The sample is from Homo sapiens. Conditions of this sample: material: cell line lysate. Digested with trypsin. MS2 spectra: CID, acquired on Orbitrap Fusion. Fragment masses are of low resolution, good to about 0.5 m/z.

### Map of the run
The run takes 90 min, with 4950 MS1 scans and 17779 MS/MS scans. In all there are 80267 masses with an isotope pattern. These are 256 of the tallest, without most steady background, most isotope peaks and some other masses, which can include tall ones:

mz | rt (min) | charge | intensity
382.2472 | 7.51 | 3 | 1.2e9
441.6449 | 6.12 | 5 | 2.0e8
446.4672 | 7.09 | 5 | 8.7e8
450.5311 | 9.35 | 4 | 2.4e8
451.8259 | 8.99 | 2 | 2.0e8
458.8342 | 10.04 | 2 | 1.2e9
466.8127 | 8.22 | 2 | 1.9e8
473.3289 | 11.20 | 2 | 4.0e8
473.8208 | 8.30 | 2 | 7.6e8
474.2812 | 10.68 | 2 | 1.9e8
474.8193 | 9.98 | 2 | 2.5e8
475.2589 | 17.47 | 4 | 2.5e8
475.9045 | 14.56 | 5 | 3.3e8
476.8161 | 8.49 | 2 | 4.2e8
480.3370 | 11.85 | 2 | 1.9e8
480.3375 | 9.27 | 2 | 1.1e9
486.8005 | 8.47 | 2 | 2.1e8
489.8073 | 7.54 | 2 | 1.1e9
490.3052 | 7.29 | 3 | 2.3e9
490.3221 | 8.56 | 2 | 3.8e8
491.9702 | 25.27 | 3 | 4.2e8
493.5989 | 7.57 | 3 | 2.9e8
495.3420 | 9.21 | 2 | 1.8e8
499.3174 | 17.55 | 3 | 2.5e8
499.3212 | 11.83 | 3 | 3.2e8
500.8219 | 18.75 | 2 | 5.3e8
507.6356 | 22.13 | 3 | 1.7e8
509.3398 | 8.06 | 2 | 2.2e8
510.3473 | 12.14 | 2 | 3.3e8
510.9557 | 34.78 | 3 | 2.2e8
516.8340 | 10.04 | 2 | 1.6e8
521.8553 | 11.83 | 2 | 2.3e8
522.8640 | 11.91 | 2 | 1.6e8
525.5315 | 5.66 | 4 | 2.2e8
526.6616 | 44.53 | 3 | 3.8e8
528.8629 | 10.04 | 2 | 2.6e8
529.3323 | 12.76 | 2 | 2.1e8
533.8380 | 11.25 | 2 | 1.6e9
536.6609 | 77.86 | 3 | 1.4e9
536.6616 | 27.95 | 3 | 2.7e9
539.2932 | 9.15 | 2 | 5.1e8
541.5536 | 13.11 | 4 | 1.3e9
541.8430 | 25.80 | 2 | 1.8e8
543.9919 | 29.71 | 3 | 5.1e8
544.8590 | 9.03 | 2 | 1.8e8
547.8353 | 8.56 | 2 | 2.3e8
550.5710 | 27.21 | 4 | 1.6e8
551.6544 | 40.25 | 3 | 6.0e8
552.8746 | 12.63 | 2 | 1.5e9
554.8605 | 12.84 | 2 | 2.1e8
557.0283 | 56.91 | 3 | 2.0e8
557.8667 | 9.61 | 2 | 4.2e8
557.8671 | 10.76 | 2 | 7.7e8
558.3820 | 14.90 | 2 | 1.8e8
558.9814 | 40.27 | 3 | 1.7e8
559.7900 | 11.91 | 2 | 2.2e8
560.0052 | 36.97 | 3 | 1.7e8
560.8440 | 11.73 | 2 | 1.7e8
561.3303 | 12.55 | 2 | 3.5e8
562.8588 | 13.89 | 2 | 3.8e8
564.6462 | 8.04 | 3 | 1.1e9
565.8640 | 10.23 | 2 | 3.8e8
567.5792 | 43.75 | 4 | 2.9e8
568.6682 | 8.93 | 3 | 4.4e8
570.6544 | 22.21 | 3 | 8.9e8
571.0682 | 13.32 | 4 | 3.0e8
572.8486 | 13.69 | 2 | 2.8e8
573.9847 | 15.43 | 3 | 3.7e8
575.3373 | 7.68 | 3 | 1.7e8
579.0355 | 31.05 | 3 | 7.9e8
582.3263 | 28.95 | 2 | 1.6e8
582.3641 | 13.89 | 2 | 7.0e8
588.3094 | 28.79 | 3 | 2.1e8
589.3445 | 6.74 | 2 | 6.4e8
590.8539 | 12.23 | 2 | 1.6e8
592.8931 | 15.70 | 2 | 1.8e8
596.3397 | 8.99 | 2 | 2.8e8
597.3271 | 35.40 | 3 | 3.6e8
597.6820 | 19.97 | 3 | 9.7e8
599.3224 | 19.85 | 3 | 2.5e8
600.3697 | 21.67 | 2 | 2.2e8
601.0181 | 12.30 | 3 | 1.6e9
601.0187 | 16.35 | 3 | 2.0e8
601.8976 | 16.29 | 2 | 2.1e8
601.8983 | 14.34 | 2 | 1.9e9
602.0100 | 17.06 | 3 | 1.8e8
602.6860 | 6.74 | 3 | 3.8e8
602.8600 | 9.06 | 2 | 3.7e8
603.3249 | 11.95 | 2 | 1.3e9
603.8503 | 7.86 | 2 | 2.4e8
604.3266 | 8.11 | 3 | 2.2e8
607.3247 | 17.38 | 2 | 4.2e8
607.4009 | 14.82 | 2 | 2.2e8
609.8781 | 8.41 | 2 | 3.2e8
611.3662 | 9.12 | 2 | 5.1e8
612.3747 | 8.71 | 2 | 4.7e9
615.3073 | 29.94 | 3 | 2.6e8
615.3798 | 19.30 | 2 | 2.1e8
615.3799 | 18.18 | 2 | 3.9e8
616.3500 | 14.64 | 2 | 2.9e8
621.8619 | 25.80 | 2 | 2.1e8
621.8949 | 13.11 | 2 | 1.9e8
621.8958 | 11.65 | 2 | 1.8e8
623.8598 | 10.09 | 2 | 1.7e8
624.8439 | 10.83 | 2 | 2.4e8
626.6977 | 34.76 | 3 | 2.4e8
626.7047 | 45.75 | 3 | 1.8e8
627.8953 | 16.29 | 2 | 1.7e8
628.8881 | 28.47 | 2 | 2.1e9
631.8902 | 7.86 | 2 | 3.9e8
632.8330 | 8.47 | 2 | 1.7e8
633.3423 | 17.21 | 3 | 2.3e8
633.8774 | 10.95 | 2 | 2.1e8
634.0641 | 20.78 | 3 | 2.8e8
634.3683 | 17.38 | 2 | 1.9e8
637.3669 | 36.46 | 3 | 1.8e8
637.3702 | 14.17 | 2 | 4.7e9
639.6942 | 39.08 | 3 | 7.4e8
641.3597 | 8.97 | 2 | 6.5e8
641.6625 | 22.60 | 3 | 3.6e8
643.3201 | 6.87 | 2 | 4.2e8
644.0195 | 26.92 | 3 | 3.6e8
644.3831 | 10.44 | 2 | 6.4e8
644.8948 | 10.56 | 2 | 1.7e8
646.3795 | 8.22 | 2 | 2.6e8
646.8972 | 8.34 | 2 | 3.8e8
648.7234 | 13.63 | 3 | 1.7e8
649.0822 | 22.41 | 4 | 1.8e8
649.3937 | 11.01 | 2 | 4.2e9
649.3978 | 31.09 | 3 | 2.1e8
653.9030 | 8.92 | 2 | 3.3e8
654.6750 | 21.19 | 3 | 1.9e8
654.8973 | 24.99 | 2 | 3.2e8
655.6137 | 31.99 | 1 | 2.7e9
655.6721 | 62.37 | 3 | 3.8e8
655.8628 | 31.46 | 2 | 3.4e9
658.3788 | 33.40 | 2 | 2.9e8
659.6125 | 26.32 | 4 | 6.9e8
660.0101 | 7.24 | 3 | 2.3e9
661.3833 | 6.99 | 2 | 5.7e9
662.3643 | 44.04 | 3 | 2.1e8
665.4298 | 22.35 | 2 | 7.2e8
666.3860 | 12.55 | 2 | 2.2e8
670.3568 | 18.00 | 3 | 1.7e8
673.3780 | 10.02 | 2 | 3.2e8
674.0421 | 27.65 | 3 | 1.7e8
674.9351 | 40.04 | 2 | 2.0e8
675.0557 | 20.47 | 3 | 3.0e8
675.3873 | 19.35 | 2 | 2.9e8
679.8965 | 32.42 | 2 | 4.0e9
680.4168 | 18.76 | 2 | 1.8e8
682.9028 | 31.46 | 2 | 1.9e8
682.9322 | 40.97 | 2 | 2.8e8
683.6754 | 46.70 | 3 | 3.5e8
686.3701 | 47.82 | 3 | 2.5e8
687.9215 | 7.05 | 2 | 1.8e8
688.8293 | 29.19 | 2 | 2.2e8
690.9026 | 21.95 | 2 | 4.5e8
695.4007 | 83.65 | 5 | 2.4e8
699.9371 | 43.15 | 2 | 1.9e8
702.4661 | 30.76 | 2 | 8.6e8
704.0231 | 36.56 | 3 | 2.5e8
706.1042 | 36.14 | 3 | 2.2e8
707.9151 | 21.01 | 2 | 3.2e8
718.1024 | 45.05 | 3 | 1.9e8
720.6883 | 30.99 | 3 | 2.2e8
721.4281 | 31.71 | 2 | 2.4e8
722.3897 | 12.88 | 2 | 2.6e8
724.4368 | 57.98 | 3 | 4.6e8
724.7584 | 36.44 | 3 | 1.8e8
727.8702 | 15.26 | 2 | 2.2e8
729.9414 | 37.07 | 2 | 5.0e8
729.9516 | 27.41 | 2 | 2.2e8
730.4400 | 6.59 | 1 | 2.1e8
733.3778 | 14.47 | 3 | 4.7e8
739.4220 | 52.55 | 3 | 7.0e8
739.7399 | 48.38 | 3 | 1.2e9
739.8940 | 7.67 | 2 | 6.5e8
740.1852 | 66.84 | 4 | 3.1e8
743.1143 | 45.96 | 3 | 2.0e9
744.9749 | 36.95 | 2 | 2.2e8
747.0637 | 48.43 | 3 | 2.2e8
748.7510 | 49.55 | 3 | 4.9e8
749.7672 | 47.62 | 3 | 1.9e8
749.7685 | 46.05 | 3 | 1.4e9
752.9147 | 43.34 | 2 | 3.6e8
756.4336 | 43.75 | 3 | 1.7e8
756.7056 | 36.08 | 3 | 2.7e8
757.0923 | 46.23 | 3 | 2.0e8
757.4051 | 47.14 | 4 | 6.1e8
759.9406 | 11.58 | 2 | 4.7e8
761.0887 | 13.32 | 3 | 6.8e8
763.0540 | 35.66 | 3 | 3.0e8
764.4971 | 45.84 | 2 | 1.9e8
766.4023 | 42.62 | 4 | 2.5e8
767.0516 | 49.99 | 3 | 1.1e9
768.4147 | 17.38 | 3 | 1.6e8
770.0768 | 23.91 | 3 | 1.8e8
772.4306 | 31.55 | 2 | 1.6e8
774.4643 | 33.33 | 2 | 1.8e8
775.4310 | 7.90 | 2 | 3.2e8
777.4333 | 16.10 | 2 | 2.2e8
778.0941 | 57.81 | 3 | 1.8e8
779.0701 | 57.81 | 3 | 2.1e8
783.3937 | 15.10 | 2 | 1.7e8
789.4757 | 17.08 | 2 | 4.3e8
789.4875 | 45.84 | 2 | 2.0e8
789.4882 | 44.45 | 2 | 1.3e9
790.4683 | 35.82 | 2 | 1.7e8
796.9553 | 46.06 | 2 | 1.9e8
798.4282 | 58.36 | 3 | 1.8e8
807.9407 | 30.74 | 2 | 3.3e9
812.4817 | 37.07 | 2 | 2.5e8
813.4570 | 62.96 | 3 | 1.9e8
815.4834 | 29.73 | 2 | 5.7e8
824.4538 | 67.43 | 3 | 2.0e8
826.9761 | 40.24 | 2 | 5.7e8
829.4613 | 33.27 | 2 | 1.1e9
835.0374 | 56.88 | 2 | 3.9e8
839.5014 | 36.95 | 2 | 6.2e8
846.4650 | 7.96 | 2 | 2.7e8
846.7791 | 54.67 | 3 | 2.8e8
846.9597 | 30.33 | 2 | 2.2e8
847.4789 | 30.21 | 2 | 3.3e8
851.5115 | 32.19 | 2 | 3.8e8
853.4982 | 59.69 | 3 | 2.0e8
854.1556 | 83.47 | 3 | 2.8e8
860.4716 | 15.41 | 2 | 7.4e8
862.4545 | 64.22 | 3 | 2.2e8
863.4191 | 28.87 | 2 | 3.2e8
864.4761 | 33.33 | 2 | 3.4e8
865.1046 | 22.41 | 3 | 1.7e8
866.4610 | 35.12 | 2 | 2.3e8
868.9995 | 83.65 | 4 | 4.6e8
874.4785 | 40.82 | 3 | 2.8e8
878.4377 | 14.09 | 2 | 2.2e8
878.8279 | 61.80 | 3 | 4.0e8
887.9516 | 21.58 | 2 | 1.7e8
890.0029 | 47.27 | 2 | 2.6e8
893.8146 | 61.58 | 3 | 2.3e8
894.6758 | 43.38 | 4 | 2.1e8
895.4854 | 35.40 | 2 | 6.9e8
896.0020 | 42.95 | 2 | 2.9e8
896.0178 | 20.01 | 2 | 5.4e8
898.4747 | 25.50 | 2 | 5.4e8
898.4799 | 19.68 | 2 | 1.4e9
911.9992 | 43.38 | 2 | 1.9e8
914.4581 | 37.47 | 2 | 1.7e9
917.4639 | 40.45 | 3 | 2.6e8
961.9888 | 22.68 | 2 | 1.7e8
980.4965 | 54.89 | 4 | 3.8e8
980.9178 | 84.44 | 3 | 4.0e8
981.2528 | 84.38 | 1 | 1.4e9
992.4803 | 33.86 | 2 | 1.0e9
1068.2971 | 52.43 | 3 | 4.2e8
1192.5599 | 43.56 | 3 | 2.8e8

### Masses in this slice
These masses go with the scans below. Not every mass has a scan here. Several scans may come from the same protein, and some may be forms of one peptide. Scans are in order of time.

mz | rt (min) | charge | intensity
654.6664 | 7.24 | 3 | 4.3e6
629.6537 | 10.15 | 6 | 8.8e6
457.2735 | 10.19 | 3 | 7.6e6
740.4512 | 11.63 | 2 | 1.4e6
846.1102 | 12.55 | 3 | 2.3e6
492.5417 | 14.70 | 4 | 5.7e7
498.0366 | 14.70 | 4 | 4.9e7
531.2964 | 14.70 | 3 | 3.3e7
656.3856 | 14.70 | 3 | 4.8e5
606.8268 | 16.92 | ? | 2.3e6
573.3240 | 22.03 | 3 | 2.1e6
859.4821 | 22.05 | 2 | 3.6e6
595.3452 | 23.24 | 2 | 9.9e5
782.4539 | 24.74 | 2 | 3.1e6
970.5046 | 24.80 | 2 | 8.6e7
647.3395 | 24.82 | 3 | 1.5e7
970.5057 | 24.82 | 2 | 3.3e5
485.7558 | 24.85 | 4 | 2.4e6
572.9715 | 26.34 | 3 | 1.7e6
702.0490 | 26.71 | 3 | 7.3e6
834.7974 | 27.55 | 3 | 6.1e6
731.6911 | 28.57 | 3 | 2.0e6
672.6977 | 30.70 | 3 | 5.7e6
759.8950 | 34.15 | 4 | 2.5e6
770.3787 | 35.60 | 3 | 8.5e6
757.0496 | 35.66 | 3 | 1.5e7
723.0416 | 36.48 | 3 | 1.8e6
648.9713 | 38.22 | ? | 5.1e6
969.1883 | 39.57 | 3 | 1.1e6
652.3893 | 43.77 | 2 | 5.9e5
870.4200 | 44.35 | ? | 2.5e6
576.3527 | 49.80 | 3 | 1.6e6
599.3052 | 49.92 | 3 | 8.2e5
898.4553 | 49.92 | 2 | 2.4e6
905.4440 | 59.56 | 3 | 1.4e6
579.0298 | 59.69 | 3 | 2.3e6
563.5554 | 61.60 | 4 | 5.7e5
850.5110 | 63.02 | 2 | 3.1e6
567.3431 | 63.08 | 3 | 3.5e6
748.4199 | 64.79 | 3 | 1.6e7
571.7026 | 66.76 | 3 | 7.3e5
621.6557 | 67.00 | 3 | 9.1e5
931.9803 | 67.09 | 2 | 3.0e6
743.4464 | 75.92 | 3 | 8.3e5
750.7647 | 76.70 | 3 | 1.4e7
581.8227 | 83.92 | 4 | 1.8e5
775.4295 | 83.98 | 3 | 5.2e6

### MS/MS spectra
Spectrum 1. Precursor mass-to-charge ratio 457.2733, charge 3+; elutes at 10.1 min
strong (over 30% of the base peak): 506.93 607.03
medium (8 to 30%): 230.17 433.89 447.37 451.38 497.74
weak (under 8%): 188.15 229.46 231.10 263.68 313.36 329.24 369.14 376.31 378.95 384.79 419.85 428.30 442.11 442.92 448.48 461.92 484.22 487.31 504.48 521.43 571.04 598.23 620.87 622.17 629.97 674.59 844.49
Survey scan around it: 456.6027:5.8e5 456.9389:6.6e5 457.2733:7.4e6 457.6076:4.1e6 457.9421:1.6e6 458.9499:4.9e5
Top hit: (+229.16)-VVSSIEQK(+229.16) plus a sodium ion in place of a proton (+21.982 Da), site not determined
ID confidence: possible, 40%
Assigned peaks: 376.31 (y1); 504.48 (y2); 521.43 (y7^2); 433.89 (b6^2); 497.74 (b7^2); 451.38 (parent-18^3)

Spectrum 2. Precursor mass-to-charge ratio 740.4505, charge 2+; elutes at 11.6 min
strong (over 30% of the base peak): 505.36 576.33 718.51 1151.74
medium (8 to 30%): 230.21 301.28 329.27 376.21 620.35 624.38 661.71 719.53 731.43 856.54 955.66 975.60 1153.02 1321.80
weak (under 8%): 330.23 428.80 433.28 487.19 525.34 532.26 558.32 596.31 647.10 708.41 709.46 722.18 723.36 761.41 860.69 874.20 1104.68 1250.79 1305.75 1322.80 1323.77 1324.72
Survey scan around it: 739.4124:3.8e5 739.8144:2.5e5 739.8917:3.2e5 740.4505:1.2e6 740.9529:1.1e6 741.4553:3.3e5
Top hit: (+229.16)-VPVVHVDEK(+229.16)
ID confidence: confident, 99%
Assigned peaks: 376.21 (y1); 505.36 (y2); 620.35 (y3); 856.54 (y5); 428.80 (y5^2); 955.66 (y6); 1151.74 (y8); 576.33 (y8^2); 329.27 (b1); 525.34 (b3); 624.38 (b4); 761.41 (b5); 860.69 (b6); 975.60 (b7); 1104.68 (b8); 301.28 (a1); 731.43 (parent-18^2)

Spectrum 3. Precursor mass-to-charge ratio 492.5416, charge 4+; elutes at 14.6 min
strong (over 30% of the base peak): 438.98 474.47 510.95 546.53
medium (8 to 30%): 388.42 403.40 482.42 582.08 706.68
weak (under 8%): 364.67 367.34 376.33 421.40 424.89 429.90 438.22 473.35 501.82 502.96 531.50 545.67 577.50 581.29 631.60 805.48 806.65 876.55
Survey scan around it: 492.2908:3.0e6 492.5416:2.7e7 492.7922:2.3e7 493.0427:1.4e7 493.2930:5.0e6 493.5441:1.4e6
Top hit: (+229.16)-YLAEVAAGDDK(+229.16)K(+229.16)
ID confidence: confident, 99%
Assigned peaks: 376.33 (y1); 424.89 (y3^2); 510.95 (y5^2); 546.53 (y6^2); 364.67 (y6^3); 582.08 (y7^2); 388.42 (y7^3); 421.40 (y8^3); 805.48 (b5); 403.40 (b5^2); 876.55 (b6); 438.98 (b6^2); 474.47 (b7^2); 502.96 (b8^2); 806.65 (b5 isotope)

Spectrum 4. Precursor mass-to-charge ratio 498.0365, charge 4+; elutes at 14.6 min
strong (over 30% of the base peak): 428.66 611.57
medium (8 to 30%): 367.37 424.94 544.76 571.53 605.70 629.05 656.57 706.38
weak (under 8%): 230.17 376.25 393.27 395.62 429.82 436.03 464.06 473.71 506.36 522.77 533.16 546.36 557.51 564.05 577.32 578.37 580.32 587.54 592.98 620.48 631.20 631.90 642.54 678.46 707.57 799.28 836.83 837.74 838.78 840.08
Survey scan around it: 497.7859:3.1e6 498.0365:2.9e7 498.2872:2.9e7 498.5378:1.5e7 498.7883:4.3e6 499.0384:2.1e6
Against scan 3, this peptide measures about 21.98 Da heavier. Recurring here: scan 3's y3^2. Shifted by that mass, divided by the ion's charge: scan 3's y6^2 to 557.51, y7^2 to 592.98, y8^3 to 428.66.
Top hit: (+229.16)-YLAEVAAGDDK(+229.16)K(+229.16), carrying a sodium ion in place of a proton (+21.982 Da) at an undetermined site
ID confidence: probable, 90%
Assigned peaks: 367.37 (y2^2); 424.94 (y3^2); 557.51 (y6^2); 592.98 (y7^2); 642.54 (y8^2); 428.66 (y8^3); 533.16 (y11^3); 577.32 (b3); 706.38 (b4); 571.53 (b9^2); 629.05 (b10^2); 578.37 (b3 isotope); 707.57 (b4 isotope)

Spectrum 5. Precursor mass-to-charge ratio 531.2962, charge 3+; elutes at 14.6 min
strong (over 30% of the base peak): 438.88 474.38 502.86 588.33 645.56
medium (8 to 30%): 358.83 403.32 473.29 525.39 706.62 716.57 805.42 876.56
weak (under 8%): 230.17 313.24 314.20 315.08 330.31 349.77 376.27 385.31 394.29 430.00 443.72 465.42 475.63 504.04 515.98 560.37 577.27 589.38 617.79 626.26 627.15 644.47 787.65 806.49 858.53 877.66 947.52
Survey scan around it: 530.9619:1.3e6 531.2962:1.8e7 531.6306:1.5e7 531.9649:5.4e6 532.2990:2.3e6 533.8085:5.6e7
Against scan 3, the neutral mass is about 375.27 Da lighter. Shared peaks include that scan's b5, b5^2, b6, b6^2, b7^2 and b8^2. Moved by the same mass, divided by the ion's charge: scan 3's y6^2 to 358.83 (y5^2 here).
Top hit: (+229.16)-YLAEVAAGDD(-18.01)K(+229.16)
ID confidence: probable, 90%
Assigned peaks: 473.29 (y2); 588.33 (y3); 645.56 (y4); 716.57 (y5); 358.83 (y5^2); 706.62 (b4); 805.42 (b5); 403.32 (b5^2); 876.56 (b6); 438.88 (b6^2); 947.52 (b7); 474.38 (b7^2); 502.86 (b8^2); 349.77 (y5-18^2); 430.00 (b6-18^2); 465.42 (b7-18^2); 525.39 (parent-18^3); 589.38 (y3 isotope); 806.49 (b5 isotope); 877.66 (b6 isotope)

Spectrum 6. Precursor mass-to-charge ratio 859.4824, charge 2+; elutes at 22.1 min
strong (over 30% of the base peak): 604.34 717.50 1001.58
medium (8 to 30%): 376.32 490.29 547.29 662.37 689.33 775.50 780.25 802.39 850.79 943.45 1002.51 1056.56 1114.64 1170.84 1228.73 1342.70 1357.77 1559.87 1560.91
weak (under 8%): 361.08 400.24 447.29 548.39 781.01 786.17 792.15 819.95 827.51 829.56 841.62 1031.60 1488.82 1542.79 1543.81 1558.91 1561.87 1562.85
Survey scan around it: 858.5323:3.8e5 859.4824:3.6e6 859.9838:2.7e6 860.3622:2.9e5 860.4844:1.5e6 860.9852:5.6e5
Top hit: (+229.16)-MENLPEINTAK(+229.16)
ID confidence: confident, 99%
Assigned peaks: 376.32 (y1); 447.29 (y2); 548.39 (y3); 662.37 (y4); 775.50 (y5); 1001.58 (y7); 1114.64 (y8); 1228.73 (y9); 1357.77 (y10); 361.08 (b1); 490.29 (b2); 604.34 (b3); 717.50 (b4); 943.45 (b6); 1056.56 (b7); 1342.70 (b10); 689.33 (a4); 850.79 (parent-18^2); 1002.51 (y7 isotope)

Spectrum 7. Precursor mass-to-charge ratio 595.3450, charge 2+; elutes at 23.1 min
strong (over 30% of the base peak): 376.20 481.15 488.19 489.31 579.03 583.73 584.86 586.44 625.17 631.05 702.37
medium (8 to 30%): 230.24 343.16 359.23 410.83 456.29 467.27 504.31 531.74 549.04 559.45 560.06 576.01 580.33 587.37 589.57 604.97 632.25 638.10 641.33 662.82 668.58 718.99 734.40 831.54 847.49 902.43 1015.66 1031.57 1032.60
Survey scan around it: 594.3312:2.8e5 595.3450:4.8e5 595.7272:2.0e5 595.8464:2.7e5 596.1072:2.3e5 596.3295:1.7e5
Top hit: (+229.16)-LIMDEALR
ID confidence: confident, 99%
Assigned peaks: 359.23 (y3); 488.19 (y4); 734.40 (y6); 847.49 (y7); 343.16 (b1); 456.29 (b2); 587.37 (b3); 702.37 (b4); 831.54 (b5); 902.43 (b6); 1015.66 (b7); 559.45 (a3); 586.44 (parent-18^2)

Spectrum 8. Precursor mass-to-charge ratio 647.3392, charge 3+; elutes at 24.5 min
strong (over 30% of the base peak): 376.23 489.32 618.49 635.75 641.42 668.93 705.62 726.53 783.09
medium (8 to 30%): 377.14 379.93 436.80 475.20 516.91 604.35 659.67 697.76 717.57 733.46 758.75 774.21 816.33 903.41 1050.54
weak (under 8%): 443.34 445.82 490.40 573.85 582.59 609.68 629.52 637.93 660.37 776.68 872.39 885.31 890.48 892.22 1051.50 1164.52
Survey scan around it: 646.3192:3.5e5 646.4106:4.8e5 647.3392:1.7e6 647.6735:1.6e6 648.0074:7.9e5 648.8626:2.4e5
Top hit: (+229.16)-EDDLNSFNATDLK(+229.16)
ID confidence: confident, 99%
Assigned peaks: 376.23 (y1); 489.32 (y2); 604.35 (y3); 890.48 (y6); 445.82 (y6^2); 816.33 (b5); 903.41 (b6); 1050.54 (b7); 1164.52 (b8); 618.49 (b9^2); 668.93 (b10^2); 726.53 (b11^2); 783.09 (b12^2); 872.39 (y6-18); 436.80 (y6-18^2); 885.31 (b6-18); 443.34 (b6-18^2); 516.91 (b7-18^2); 573.85 (b8-18^2); 717.57 (b11-18^2); 641.42 (parent-18^3); 377.14 (y1 isotope); 490.40 (y2 isotope); 1051.50 (b7 isotope)

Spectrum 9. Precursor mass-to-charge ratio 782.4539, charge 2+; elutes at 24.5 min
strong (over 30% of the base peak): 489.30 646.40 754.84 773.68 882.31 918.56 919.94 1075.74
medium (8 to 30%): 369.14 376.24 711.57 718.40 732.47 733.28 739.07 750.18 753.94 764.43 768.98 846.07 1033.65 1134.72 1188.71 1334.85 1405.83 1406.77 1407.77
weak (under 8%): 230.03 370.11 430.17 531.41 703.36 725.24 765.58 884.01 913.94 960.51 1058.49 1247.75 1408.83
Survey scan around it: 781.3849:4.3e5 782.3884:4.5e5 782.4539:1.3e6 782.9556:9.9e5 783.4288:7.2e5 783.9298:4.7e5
Top hit: (+229.16)-SLTDSLNDIK(+229.16)
ID confidence: confident, 99%
Assigned peaks: 376.24 (y1); 489.30 (y2); 718.40 (y4); 918.56 (y6); 1033.65 (y7); 1134.72 (y8); 1247.75 (y9); 430.17 (b2); 531.41 (b3); 646.40 (b4); 960.51 (b7); 1075.74 (b8); 1188.71 (b9); 1058.49 (b8-17); 773.68 (parent-18^2)

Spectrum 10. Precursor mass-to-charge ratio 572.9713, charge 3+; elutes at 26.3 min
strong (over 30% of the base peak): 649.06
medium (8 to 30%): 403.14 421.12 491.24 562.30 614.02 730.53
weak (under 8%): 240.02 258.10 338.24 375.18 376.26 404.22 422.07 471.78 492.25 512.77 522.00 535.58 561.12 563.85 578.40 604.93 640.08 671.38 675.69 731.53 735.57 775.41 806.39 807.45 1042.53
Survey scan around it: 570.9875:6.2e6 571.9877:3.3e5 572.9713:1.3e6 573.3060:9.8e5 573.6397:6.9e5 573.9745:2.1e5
Top hit: (+42.01)-AGSYPEGAPAVLADK(+229.16)
ID confidence: confident, 99%
Assigned peaks: 376.26 (y1); 491.24 (y2); 562.30 (y3); 471.78 (y7^2); 649.06 (y11^2); 730.53 (y12^2); 258.10 (b3); 421.12 (b4); 775.41 (b8); 1042.53 (b11); 522.00 (b11^2); 578.40 (b12^2); 614.02 (b13^2); 671.38 (b14^2); 240.02 (b3-18); 403.14 (b4-18); 512.77 (b11-18^2); 604.93 (b13-18^2); 404.22 (b4-18 isotope); 422.07 (b4 isotope); 492.25 (y2 isotope)

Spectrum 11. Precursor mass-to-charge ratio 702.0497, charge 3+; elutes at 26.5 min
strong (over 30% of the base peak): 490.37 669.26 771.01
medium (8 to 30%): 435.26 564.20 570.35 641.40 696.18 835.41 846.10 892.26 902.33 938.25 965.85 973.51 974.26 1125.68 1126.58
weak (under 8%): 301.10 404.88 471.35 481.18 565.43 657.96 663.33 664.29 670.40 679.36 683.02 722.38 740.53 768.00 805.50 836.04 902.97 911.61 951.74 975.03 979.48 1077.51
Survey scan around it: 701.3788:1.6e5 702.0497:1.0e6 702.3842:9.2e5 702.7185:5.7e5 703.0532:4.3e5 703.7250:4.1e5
Top hit: (+229.16)-ALGVAVGGGVDGSRDELFR
ID confidence: confident, 99%
Assigned peaks: 435.26 (y3); 564.20 (y4); 679.36 (y5); 835.41 (y6); 979.48 (y8); 490.37 (y8^2); 683.02 (y13^2); 768.00 (y15^2); 846.10 (y17^2); 902.33 (y18^2); 301.10 (b1); 471.35 (b3); 570.35 (b4); 641.40 (b5); 740.53 (b6); 911.61 (b9); 1125.68 (b11); 771.01 (b15^2); 892.26 (b17^2); 965.85 (b18^2); 1077.51 (y9-17); 722.38 (b6-18); 696.18 (parent-18^3); 1126.58 (b11 isotope)

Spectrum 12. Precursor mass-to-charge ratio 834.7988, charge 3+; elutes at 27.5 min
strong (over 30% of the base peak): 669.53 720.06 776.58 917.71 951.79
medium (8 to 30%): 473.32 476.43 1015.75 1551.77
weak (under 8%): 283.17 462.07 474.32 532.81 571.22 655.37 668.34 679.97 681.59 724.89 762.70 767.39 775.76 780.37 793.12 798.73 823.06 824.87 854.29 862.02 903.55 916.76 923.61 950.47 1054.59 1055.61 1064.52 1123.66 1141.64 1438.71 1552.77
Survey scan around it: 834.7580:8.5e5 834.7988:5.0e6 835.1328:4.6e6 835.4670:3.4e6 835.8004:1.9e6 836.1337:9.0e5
Top hit: (+229.16)-NLESHLMSPAEIPGQPVPK(+229.16)
ID confidence: confident, 99%
Assigned peaks: 473.32 (y2); 669.53 (y4); 951.79 (y7); 476.43 (y7^2); 681.59 (y11^2); 923.61 (b6); 1054.59 (b7); 1141.64 (b8); 1438.71 (b11); 720.06 (b11^2); 1551.77 (b12); 776.58 (b12^2); 917.71 (b15^2); 1015.75 (b17^2); 780.37 (y5-17); 474.32 (y2 isotope); 1055.61 (b7 isotope); 1552.77 (b12 isotope)

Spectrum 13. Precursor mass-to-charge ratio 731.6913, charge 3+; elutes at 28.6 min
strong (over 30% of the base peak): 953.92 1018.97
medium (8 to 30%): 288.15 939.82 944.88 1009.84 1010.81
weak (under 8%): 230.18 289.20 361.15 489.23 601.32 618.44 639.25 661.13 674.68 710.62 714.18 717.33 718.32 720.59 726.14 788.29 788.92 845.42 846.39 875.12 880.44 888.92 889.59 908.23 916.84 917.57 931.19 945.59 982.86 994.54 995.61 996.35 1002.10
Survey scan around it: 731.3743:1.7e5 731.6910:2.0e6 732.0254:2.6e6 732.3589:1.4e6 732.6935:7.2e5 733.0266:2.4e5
Top hit: (+229.16)-MQEVYNFNAINNSEIR, carrying a sodium ion in place of a proton (+21.982 Da) at an undetermined site
ID confidence: possible, 40%
Assigned peaks: 288.15 (y2); 788.29 (y13^2); 916.84 (y15^2); 618.44 (b3); 717.33 (b4); 880.44 (b5); 720.59 (b10^2); 953.92 (b14^2); 1009.84 (b15^2); 944.88 (b14-18^2 or b14-17^2); 718.32 (b4 isotope)

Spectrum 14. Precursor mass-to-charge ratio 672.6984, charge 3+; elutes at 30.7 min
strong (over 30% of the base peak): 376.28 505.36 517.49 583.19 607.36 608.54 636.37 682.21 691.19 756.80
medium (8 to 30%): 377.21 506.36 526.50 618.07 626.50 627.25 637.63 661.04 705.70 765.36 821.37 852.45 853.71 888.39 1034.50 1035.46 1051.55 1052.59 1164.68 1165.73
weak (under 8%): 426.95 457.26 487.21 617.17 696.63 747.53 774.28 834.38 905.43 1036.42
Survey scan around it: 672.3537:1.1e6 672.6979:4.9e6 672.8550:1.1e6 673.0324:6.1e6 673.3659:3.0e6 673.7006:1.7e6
Top hit: (+229.16)-TYIPPSYISEMEK(+229.16)
ID confidence: confident, 99%
Assigned peaks: 376.28 (y1); 505.36 (y2); 636.37 (y3); 765.36 (y4); 852.45 (y5); 426.95 (y5^2); 705.70 (y10^2); 607.36 (b3); 888.39 (b6); 1051.55 (b7); 526.50 (b7^2); 1164.68 (b8); 583.19 (b8^2); 626.50 (b9^2); 691.19 (b10^2); 756.80 (b11^2); 821.37 (b12^2); 487.21 (y2-18); 517.49 (b7-18^2); 377.21 (y1 isotope); 506.36 (y2 isotope); 1052.59 (b7 isotope)

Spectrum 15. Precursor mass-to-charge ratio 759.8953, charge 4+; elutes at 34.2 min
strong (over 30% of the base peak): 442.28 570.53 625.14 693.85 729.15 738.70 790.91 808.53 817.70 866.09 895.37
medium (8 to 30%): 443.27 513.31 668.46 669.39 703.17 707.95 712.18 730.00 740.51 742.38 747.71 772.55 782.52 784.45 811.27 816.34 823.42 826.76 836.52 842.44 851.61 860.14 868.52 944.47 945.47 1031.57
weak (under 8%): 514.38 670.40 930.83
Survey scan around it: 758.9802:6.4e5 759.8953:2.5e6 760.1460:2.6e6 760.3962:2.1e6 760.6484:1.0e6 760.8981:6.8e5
Top hit: (+229.16)-ALGEAASFSNASSASAPAYSVQAVGAPGLR
ID confidence: probable, 90%
Assigned peaks: 442.28 (y4); 513.31 (y5); 570.53 (y6); 669.39 (y7); 740.51 (y8); 868.52 (y9); 729.15 (y15^2); 772.55 (y16^2); 851.61 (y18^2); 895.37 (y19^2); 930.83 (y20^2); 742.38 (b6); 790.91 (b15^2); 826.76 (b16^2); 817.70 (b16-18^2); 866.09 (b17-18^2); 514.38 (y5 isotope); 670.40 (y7 isotope)

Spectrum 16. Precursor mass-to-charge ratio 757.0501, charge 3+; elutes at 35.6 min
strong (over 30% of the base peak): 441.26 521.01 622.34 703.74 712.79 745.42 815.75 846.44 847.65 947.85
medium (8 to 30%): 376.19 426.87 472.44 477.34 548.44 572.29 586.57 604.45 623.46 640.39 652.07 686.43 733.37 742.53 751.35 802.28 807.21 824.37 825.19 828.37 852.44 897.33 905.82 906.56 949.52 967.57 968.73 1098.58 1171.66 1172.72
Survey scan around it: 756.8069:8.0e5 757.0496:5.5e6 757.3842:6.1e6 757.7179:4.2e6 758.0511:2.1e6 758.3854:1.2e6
Top hit: none found

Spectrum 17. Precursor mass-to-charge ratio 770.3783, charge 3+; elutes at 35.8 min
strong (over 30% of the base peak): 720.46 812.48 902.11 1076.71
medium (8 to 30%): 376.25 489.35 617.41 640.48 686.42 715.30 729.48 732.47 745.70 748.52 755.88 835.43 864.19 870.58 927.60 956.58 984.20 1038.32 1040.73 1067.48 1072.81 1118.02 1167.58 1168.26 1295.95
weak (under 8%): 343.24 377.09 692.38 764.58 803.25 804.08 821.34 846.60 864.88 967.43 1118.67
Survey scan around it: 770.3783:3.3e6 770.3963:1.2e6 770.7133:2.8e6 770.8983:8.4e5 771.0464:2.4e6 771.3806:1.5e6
Top hit: (+229.16)-LLTEC(+57.02)PPMMDTEYTK(+229.16), carrying a sodium ion in place of a proton (+21.982 Da) at an undetermined site
ID confidence: probable, 90%
Assigned peaks: 376.25 (y1); 640.48 (y3); 870.58 (y5); 732.47 (y10^2); 812.48 (y11^2); 927.60 (y13^2); 984.20 (y14^2); 343.24 (b1); 686.42 (b4); 846.60 (b5); 1040.73 (b7); 720.46 (b10^2); 835.43 (b12^2); 967.43 (b14^2); 764.58 (parent-18^3); 377.09 (y1 isotope)

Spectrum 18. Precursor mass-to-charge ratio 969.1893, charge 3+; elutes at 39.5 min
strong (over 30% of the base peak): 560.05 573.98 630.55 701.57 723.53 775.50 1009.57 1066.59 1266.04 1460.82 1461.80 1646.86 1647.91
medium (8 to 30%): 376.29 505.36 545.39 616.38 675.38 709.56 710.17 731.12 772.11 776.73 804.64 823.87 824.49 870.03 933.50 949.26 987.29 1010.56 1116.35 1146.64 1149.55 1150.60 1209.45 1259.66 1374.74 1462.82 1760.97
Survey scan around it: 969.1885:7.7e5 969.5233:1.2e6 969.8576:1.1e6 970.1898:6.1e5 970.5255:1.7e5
Top hit: (+229.16)-TTITEPHHIWPTLTDEEWIK(+229.16)
ID confidence: confident, 99%
Assigned peaks: 376.29 (y1); 675.38 (y3); 804.64 (y4); 933.50 (y5); 1149.55 (y7); 1460.82 (y10); 731.12 (y10^2); 1646.86 (y11); 823.87 (y11^2); 949.26 (y13^2); 545.39 (b3); 775.50 (b5); 1009.57 (b7); 505.36 (b7^2); 1146.64 (b8); 573.98 (b8^2); 1259.66 (b9); 630.55 (b9^2); 723.53 (b10^2); 772.11 (b11^2); 987.29 (b15^2); 701.57 (b16^3); 1116.35 (b17^2); 1209.45 (b18^2); 1266.04 (b19^2); 870.03 (b13-18^2); 1010.56 (b7 isotope); 1150.60 (y7 isotope); 1461.80 (y10 isotope); 1647.91 (y11 isotope)

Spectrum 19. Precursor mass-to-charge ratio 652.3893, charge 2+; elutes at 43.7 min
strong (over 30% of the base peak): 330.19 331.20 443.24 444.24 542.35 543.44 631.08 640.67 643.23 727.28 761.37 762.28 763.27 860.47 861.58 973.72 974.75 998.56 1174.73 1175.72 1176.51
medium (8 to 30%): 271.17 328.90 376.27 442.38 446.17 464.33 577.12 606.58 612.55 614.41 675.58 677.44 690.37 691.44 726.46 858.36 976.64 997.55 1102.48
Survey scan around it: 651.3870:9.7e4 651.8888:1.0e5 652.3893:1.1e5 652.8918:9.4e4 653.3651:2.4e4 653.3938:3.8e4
Top hit: (+229.16)-SPYSPVLRR
ID confidence: possible, 40%
Assigned peaks: 331.20 (y2); 444.24 (y3); 543.44 (y4); 640.67 (y5); 727.28 (y6); 446.17 (y7^2); 577.12 (b3); 761.37 (b5); 860.47 (b6); 973.72 (b7); 643.23 (parent-18^2); 861.58 (b6 isotope); 974.75 (b7 isotope)

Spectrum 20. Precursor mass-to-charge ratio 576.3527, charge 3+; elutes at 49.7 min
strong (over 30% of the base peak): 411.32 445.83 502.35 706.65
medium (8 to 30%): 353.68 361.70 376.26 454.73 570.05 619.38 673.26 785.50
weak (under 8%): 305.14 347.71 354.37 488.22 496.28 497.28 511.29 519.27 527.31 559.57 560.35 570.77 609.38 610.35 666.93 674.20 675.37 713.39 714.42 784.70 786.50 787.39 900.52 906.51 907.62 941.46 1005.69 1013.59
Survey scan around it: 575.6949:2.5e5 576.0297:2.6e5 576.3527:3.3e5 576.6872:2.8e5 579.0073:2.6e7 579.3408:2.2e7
Top hit: (+229.16)-EHLLVSIPLLINH
ID confidence: confident, 99%
Assigned peaks: 706.65 (y6); 353.68 (y6^2); 906.51 (y8); 1005.69 (y9); 361.70 (b4^2); 411.32 (b5^2); 454.73 (b6^2); 511.29 (b7^2); 673.26 (b10^2); 445.83 (b6-18^2); 502.35 (b7-18^2); 907.62 (y8 isotope)

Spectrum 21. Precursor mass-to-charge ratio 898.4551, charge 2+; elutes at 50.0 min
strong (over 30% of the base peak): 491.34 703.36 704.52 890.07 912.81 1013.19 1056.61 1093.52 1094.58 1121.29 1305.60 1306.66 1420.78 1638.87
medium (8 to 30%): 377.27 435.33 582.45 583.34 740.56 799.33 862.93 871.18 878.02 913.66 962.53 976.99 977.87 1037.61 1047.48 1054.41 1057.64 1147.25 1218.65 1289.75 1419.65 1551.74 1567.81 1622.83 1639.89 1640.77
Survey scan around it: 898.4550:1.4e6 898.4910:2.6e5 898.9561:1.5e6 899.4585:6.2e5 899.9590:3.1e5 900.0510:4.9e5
Top hit: (+229.16)-FNPDGFFYAYVAR
ID confidence: probable, 90%
Assigned peaks: 1093.52 (y9); 1305.60 (y11); 1419.65 (y12); 377.27 (b1); 491.34 (b2); 703.36 (b4); 1054.41 (b7); 704.52 (b4 isotope)

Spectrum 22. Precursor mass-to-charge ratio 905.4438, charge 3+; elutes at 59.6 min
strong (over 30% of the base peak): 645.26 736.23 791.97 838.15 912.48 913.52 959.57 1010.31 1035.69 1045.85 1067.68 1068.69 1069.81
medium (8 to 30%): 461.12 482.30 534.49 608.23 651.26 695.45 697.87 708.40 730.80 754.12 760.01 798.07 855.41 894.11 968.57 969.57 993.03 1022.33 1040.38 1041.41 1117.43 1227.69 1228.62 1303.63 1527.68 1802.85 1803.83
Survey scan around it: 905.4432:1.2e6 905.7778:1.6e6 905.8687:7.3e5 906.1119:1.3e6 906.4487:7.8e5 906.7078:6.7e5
Top hit: (+229.16)-DYSLFLVDTEDFQPGLYYSGR
ID confidence: probable, 90%
Assigned peaks: 482.30 (y4); 645.26 (y5); 912.48 (y8); 708.40 (b4); 855.41 (b5); 968.57 (b6); 1067.68 (b7); 534.49 (b7^2); 1527.68 (b11); 838.15 (b12^2); 1802.85 (b13); 1035.69 (b16^2); 1117.43 (b17^2); 697.87 (b10-18^2); 913.52 (y8 isotope); 969.57 (b6 isotope); 1068.69 (b7 isotope); 1803.83 (b13 isotope)

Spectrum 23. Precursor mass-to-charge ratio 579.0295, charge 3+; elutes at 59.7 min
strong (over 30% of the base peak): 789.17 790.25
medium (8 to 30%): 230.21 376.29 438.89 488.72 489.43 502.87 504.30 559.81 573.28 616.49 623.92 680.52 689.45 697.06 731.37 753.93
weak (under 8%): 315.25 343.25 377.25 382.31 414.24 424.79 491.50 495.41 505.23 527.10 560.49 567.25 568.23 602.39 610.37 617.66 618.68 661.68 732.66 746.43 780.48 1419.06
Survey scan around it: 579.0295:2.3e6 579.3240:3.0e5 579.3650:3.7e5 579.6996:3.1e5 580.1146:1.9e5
Top hit: (+229.16)-IALLNVELELK(+229.16) + a sodium ion in place of a proton (+21.982 Da) (site open)
ID confidence: possible, 40%
Alternative assignments: (+229.16)-LPHSVLLEIQK(+229.16) (unlikely, 15%)
Assigned peaks (top candidate): 376.29 (y1); 489.43 (y2); 731.37 (y4); 491.50 (y6^2); 661.68 (y9^2); 697.06 (y10^2); 343.25 (b1); 414.24 (b2); 502.87 (b7^2); 559.81 (b8^2); 623.92 (b9^2); 680.52 (b10^2); 315.25 (a1); 573.28 (parent-18^3); 377.25 (y1 isotope)

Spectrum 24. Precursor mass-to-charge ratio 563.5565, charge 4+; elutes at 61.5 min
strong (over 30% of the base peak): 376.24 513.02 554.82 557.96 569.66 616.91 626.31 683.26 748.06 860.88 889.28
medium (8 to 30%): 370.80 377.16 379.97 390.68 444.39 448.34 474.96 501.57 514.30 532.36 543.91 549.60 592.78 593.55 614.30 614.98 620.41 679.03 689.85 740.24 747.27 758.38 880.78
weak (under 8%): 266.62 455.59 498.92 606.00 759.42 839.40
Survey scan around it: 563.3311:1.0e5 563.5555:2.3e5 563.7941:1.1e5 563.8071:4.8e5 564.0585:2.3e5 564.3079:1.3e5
Top hit: (+229.16)-WAASLENLLEDPEGVK(+229.16) and a sodium ion in place of a proton (+21.982 Da), position not fixed by the fragments
ID confidence: probable, 90%
Assigned peaks: 376.24 (y1); 474.96 (y2); 532.36 (y3); 266.62 (y3^2); 448.34 (y6^2); 569.66 (y8^2); 626.31 (y9^2); 683.26 (y10^2); 557.96 (b8^2); 614.30 (b9^2); 679.03 (b10^2); 860.88 (b13^2); 889.28 (b14^2); 740.24 (b5-18 or y5-18); 747.27 (y11^2 or b11^2); 758.38 (y5 or b5); 377.16 (y1 isotope)

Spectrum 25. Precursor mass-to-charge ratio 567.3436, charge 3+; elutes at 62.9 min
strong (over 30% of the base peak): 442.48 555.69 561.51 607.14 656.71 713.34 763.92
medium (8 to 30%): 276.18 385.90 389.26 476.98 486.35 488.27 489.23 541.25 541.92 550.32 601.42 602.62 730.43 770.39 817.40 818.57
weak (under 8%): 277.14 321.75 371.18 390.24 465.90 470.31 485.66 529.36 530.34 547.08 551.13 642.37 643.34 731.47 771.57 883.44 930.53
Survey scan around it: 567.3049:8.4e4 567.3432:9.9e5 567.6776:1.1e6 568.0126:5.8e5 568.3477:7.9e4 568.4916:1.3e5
Top hit: (+229.16)-DALIQLSEIVLTR
ID confidence: confident, 99%
Assigned peaks: 276.18 (y2); 389.26 (y3); 488.27 (y4); 601.42 (y5); 730.43 (y6); 817.40 (y7); 930.53 (y8); 465.90 (y8^2); 529.36 (b3); 642.37 (b4); 770.39 (b5); 385.90 (b5^2); 883.44 (b6); 442.48 (b6^2); 550.32 (b8^2); 607.14 (b9^2); 656.71 (b10^2); 713.34 (b11^2); 763.92 (b12^2); 371.18 (y3-18); 470.31 (y4-18); 476.98 (b7-18^2); 541.25 (b8-18^2); 561.51 (parent-18^3); 390.24 (y3 isotope); 489.23 (y4 isotope); 602.62 (y5 isotope); 731.47 (y6 isotope); 771.57 (b5 isotope)

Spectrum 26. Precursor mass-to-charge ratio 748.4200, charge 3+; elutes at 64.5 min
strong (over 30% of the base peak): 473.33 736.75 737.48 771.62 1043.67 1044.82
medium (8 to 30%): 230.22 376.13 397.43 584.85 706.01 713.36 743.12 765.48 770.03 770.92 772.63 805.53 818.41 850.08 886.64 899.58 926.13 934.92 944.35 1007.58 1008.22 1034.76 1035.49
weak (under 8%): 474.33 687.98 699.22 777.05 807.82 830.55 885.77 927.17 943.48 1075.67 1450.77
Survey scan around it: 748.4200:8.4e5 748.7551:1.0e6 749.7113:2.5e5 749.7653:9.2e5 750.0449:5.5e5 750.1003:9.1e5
Top hit: no reliable match

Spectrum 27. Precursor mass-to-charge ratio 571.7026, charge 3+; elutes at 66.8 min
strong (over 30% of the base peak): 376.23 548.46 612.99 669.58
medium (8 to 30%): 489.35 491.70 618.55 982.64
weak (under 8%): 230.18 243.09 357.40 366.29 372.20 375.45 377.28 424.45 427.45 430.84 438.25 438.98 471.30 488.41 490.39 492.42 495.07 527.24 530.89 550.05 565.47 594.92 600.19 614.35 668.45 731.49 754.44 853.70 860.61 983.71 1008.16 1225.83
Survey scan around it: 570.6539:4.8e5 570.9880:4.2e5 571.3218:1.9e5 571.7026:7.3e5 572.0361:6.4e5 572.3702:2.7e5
Top hit: (+229.16)-IALLNVELELK(+229.16)
ID confidence: confident, 99%
Assigned peaks: 376.23 (y1); 489.35 (y2); 618.55 (y3); 731.49 (y4); 366.29 (y4^2); 860.61 (y5); 754.44 (b5); 853.70 (b6); 427.45 (b6^2); 982.64 (b7); 491.70 (b7^2); 548.46 (b8^2); 612.99 (b9^2); 669.58 (b10^2); 377.28 (y1 isotope); 490.39 (y2 isotope); 983.71 (b7 isotope)

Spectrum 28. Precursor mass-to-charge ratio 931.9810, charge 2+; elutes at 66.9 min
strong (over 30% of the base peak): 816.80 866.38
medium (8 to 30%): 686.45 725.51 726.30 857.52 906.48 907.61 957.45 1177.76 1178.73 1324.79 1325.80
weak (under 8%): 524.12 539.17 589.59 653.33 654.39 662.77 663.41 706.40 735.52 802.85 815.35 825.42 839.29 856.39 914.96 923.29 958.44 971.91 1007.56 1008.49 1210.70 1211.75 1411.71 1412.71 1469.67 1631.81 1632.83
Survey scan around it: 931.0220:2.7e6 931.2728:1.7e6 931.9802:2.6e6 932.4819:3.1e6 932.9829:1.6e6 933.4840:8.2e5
Top hit: (+229.16)-FFEGPVTGIFSGYVN
ID confidence: confident, 99%
Assigned peaks: 539.17 (y5); 686.45 (y6); 856.39 (y8); 957.45 (y9); 1210.70 (y12); 653.33 (b3); 906.48 (b6); 1007.56 (b7); 1177.76 (b9); 1324.79 (b10); 1411.71 (b11); 1631.81 (b13); 839.29 (y8-17); 1469.67 (y14-17); 654.39 (b3 isotope); 1211.75 (y12 isotope)

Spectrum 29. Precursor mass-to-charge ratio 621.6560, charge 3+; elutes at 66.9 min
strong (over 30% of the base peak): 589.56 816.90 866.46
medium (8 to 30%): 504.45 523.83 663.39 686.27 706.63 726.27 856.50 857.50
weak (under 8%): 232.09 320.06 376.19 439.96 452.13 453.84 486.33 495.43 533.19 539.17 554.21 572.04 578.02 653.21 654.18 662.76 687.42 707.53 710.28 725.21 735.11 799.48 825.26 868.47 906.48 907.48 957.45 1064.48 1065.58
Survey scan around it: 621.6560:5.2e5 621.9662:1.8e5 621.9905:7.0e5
The same neutral mass as scan 28, in a different charge state and at about the same time. The peaks in common include that scan's b3, b6, y5, y6, y8 and y9.
Top hit: (+229.16)-FFEGPVTGIFSGYVN
ID confidence: confident, 99%
Assigned peaks: 232.09 (y2); 452.13 (y4); 539.17 (y5); 686.27 (y6); 856.50 (y8); 957.45 (y9); 653.21 (b3); 710.28 (b4); 906.48 (b6); 504.45 (b7^2); 1064.48 (b8); 589.56 (b9^2); 662.76 (b10^2); 706.63 (b11^2); 816.90 (b13^2); 523.83 (b8-18^2); 726.27 (b12-18^2 or b12-17^2); 687.42 (y6 isotope); 857.50 (y8 isotope); 1065.58 (b8 isotope)

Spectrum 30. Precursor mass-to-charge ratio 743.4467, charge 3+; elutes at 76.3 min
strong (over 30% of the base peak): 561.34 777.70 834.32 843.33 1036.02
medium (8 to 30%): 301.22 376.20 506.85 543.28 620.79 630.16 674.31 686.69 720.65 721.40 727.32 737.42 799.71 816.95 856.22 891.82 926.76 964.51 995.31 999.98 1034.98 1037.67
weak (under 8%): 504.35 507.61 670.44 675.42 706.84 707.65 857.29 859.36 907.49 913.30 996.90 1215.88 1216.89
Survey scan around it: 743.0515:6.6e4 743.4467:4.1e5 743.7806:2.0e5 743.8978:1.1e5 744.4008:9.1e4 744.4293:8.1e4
Top hit: unassigned

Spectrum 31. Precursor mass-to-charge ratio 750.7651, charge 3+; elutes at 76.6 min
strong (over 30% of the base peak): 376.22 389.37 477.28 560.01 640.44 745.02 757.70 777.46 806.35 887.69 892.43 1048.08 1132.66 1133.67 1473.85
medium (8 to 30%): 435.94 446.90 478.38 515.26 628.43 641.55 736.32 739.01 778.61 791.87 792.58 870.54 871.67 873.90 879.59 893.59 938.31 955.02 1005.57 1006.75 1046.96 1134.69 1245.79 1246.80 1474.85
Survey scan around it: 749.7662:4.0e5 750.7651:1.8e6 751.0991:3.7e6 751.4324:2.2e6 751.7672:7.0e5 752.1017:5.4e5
Top hit: (+229.16)-LTAIELFDILDHYTK(+229.16)
ID confidence: confident, 99%
Assigned peaks: 376.22 (y1); 477.28 (y2); 640.44 (y3); 777.46 (y4); 389.37 (y4^2); 892.43 (y5); 446.90 (y5^2); 1005.57 (y6); 560.01 (y7^2); 955.02 (y14^2); 515.26 (b3); 628.43 (b4); 870.54 (b6); 435.94 (b6^2); 1132.66 (b8); 1245.79 (b9); 1473.85 (b11); 806.35 (b12^2); 887.69 (b13^2); 938.31 (b14^2); 745.02 (parent-18^3); 478.38 (y2 isotope); 641.55 (y3 isotope); 778.61 (y4 isotope); 871.67 (b6 isotope); 893.59 (y5 isotope); 1133.67 (b8 isotope); 1246.80 (b9 isotope); 1474.85 (b11 isotope)

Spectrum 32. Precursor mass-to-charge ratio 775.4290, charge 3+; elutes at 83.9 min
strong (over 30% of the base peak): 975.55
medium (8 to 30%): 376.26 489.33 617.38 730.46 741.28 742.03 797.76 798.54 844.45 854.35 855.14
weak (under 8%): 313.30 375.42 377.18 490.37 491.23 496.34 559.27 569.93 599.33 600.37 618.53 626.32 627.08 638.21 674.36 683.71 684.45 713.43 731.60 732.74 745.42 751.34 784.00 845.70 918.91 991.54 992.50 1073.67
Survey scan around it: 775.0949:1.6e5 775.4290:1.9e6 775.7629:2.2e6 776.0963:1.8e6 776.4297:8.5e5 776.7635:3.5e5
Top hit: (+229.16)-MVVDAVM(+15.99)M(+15.99)LDDLLQLK(+229.16)
ID confidence: confident, 98%
Assigned peaks: 376.26 (y1); 489.33 (y2); 617.38 (y3); 730.46 (y4); 559.27 (b3); 674.36 (b4); 745.42 (b5); 844.45 (b6); 991.54 (b7); 569.93 (b8^2); 626.32 (b9^2); 797.76 (b12^2); 854.35 (b13^2); 918.91 (b14^2); 599.33 (y3-18); 741.28 (b11^2 or y10^2); 377.18 (y1 isotope); 490.37 (y2 isotope); 618.53 (y3 isotope); 731.60 (y4 isotope)

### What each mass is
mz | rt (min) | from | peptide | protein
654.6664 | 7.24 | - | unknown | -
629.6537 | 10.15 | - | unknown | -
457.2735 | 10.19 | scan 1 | (+229.16)-VVSSIEQK(+229.16) with a sodium ion in place of a proton (+21.982 Da); the site is not settled (only a guess) | YWHAZ, if the peptide is right
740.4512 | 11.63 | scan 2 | (+229.16)-VPVVHVDEK(+229.16) | NUP210
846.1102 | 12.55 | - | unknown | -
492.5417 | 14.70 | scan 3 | (+229.16)-YLAEVAAGDDK(+229.16)K(+229.16) | YWHAZ
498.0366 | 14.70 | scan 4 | (+229.16)-YLAEVAAGDDK(+229.16)K(+229.16) + a sodium ion in place of a proton (+21.982 Da) (site open) | YWHAZ
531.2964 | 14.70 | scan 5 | (+229.16)-YLAEVAAGDD(-18.01)K(+229.16) | YWHAZ
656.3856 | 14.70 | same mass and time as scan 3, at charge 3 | (+229.16)-YLAEVAAGDDK(+229.16)K(+229.16) | YWHAZ
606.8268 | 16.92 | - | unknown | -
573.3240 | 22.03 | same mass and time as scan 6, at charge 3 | (+229.16)-MENLPEINTAK(+229.16) | DLGAP5
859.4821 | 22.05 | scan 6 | (+229.16)-MENLPEINTAK(+229.16) | DLGAP5
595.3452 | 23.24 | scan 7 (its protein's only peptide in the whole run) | (+229.16)-LIMDEALR | KLHL25 (rests on one peptide)
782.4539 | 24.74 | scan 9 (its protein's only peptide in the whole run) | (+229.16)-SLTDSLNDIK(+229.16) | LIN9 (rests on one peptide)
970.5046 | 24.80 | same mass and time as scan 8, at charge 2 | (+229.16)-EDDLNSFNATDLK(+229.16) | LTA4H
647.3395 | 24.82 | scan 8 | (+229.16)-EDDLNSFNATDLK(+229.16) | LTA4H
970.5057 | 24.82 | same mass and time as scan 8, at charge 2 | (+229.16)-EDDLNSFNATDLK(+229.16) | LTA4H
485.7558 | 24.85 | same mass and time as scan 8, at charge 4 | (+229.16)-EDDLNSFNATDLK(+229.16) | LTA4H
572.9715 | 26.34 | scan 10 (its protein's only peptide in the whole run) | (+42.01)-AGSYPEGAPAVLADK(+229.16) | METTL2A (rests on one peptide)
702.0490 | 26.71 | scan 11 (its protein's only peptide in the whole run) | (+229.16)-ALGVAVGGGVDGSRDELFR | STX18 (rests on one peptide)
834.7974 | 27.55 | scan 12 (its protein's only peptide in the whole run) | (+229.16)-NLESHLMSPAEIPGQPVPK(+229.16) | EIF4ENIF1 (rests on one peptide)
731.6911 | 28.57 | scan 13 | (+229.16)-MQEVYNFNAINNSEIR and a sodium ion in place of a proton (+21.982 Da), position not fixed by the fragments (only a guess) | LTA4H, if the peptide is right
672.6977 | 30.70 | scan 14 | (+229.16)-TYIPPSYISEMEK(+229.16) | NUP210
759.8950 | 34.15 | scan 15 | (+229.16)-ALGEAASFSNASSASAPAYSVQAVGAPGLR | MON1B
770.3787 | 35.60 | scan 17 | (+229.16)-LLTEC(+57.02)PPMMDTEYTK(+229.16) and a sodium ion in place of a proton (+21.982 Da), position not fixed by the fragments | CSE1L
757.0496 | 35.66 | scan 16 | unknown | -
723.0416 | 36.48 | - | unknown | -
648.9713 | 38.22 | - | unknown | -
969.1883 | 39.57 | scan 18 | (+229.16)-TTITEPHHIWPTLTDEEWIK(+229.16) | PRPF8
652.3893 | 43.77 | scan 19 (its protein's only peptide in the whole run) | (+229.16)-SPYSPVLRR (only a guess) | CDK13, if the peptide is right (rests on one peptide)
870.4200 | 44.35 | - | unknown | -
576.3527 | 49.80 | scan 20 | (+229.16)-EHLLVSIPLLINH | CSE1L
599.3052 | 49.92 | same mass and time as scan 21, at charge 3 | (+229.16)-FNPDGFFYAYVAR | MON1B
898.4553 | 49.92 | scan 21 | (+229.16)-FNPDGFFYAYVAR | MON1B
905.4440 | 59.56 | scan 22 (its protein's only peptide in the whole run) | (+229.16)-DYSLFLVDTEDFQPGLYYSGR | ALS2 (rests on one peptide)
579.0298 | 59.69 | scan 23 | (+229.16)-IALLNVELELK(+229.16) + a sodium ion in place of a proton (+21.982 Da) (site open) (only a guess) | CCT7, if the peptide is right
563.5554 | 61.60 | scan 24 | (+229.16)-WAASLENLLEDPEGVK(+229.16) + a sodium ion in place of a proton (+21.982 Da) (site open) | RGS10
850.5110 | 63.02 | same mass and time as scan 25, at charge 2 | (+229.16)-DALIQLSEIVLTR | PDSS1
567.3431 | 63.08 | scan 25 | (+229.16)-DALIQLSEIVLTR | PDSS1
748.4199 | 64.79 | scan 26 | unknown | -
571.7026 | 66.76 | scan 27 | (+229.16)-IALLNVELELK(+229.16) | CCT7
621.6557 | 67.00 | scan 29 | (+229.16)-FFEGPVTGIFSGYVN | CSE1L
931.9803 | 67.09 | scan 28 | (+229.16)-FFEGPVTGIFSGYVN | CSE1L
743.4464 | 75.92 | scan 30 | unknown | -
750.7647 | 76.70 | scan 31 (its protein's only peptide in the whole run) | (+229.16)-LTAIELFDILDHYTK(+229.16) | UGT8 (rests on one peptide)
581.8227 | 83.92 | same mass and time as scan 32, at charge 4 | (+229.16)-MVVDAVM(+15.99)M(+15.99)LDDLLQLK(+229.16) | CCT7
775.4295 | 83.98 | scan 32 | (+229.16)-MVVDAVM(+15.99)M(+15.99)LDDLLQLK(+229.16) | CCT7

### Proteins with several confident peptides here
- Scans 2 and 14: 2 peptides of Nuclear pore membrane glycoprotein 210 (NUP210, Q8TEM1). These scans cover residues 186-198 and 1329-1337 of its 1887 residues.
- Scans 3, 4 and 5: 2 peptides of 14-3-3 protein zeta/delta (YWHAZ, P63104). These scans cover residues 128-139 of its 245 residues. Scan 1 may belong here too.
- Scans 15 and 21: 2 peptides of Vacuolar fusion protein MON1 homolog B (MON1B, Q7L1V2). These scans cover residues 330-342 and 382-411 of its 547 residues.
- Scans 17, 20, 28 and 29: 3 peptides of Exportin-2 (CSE1L, P55060). These scans cover residues 396-410, 498-510 and 849-863 of its 971 residues.
- Scans 27 and 32: 2 peptides of T-complex protein 1 subunit eta (CCT7, Q99832). These scans cover residues 178-193 and 237-247 of its 543 residues. Scan 23 may belong here too.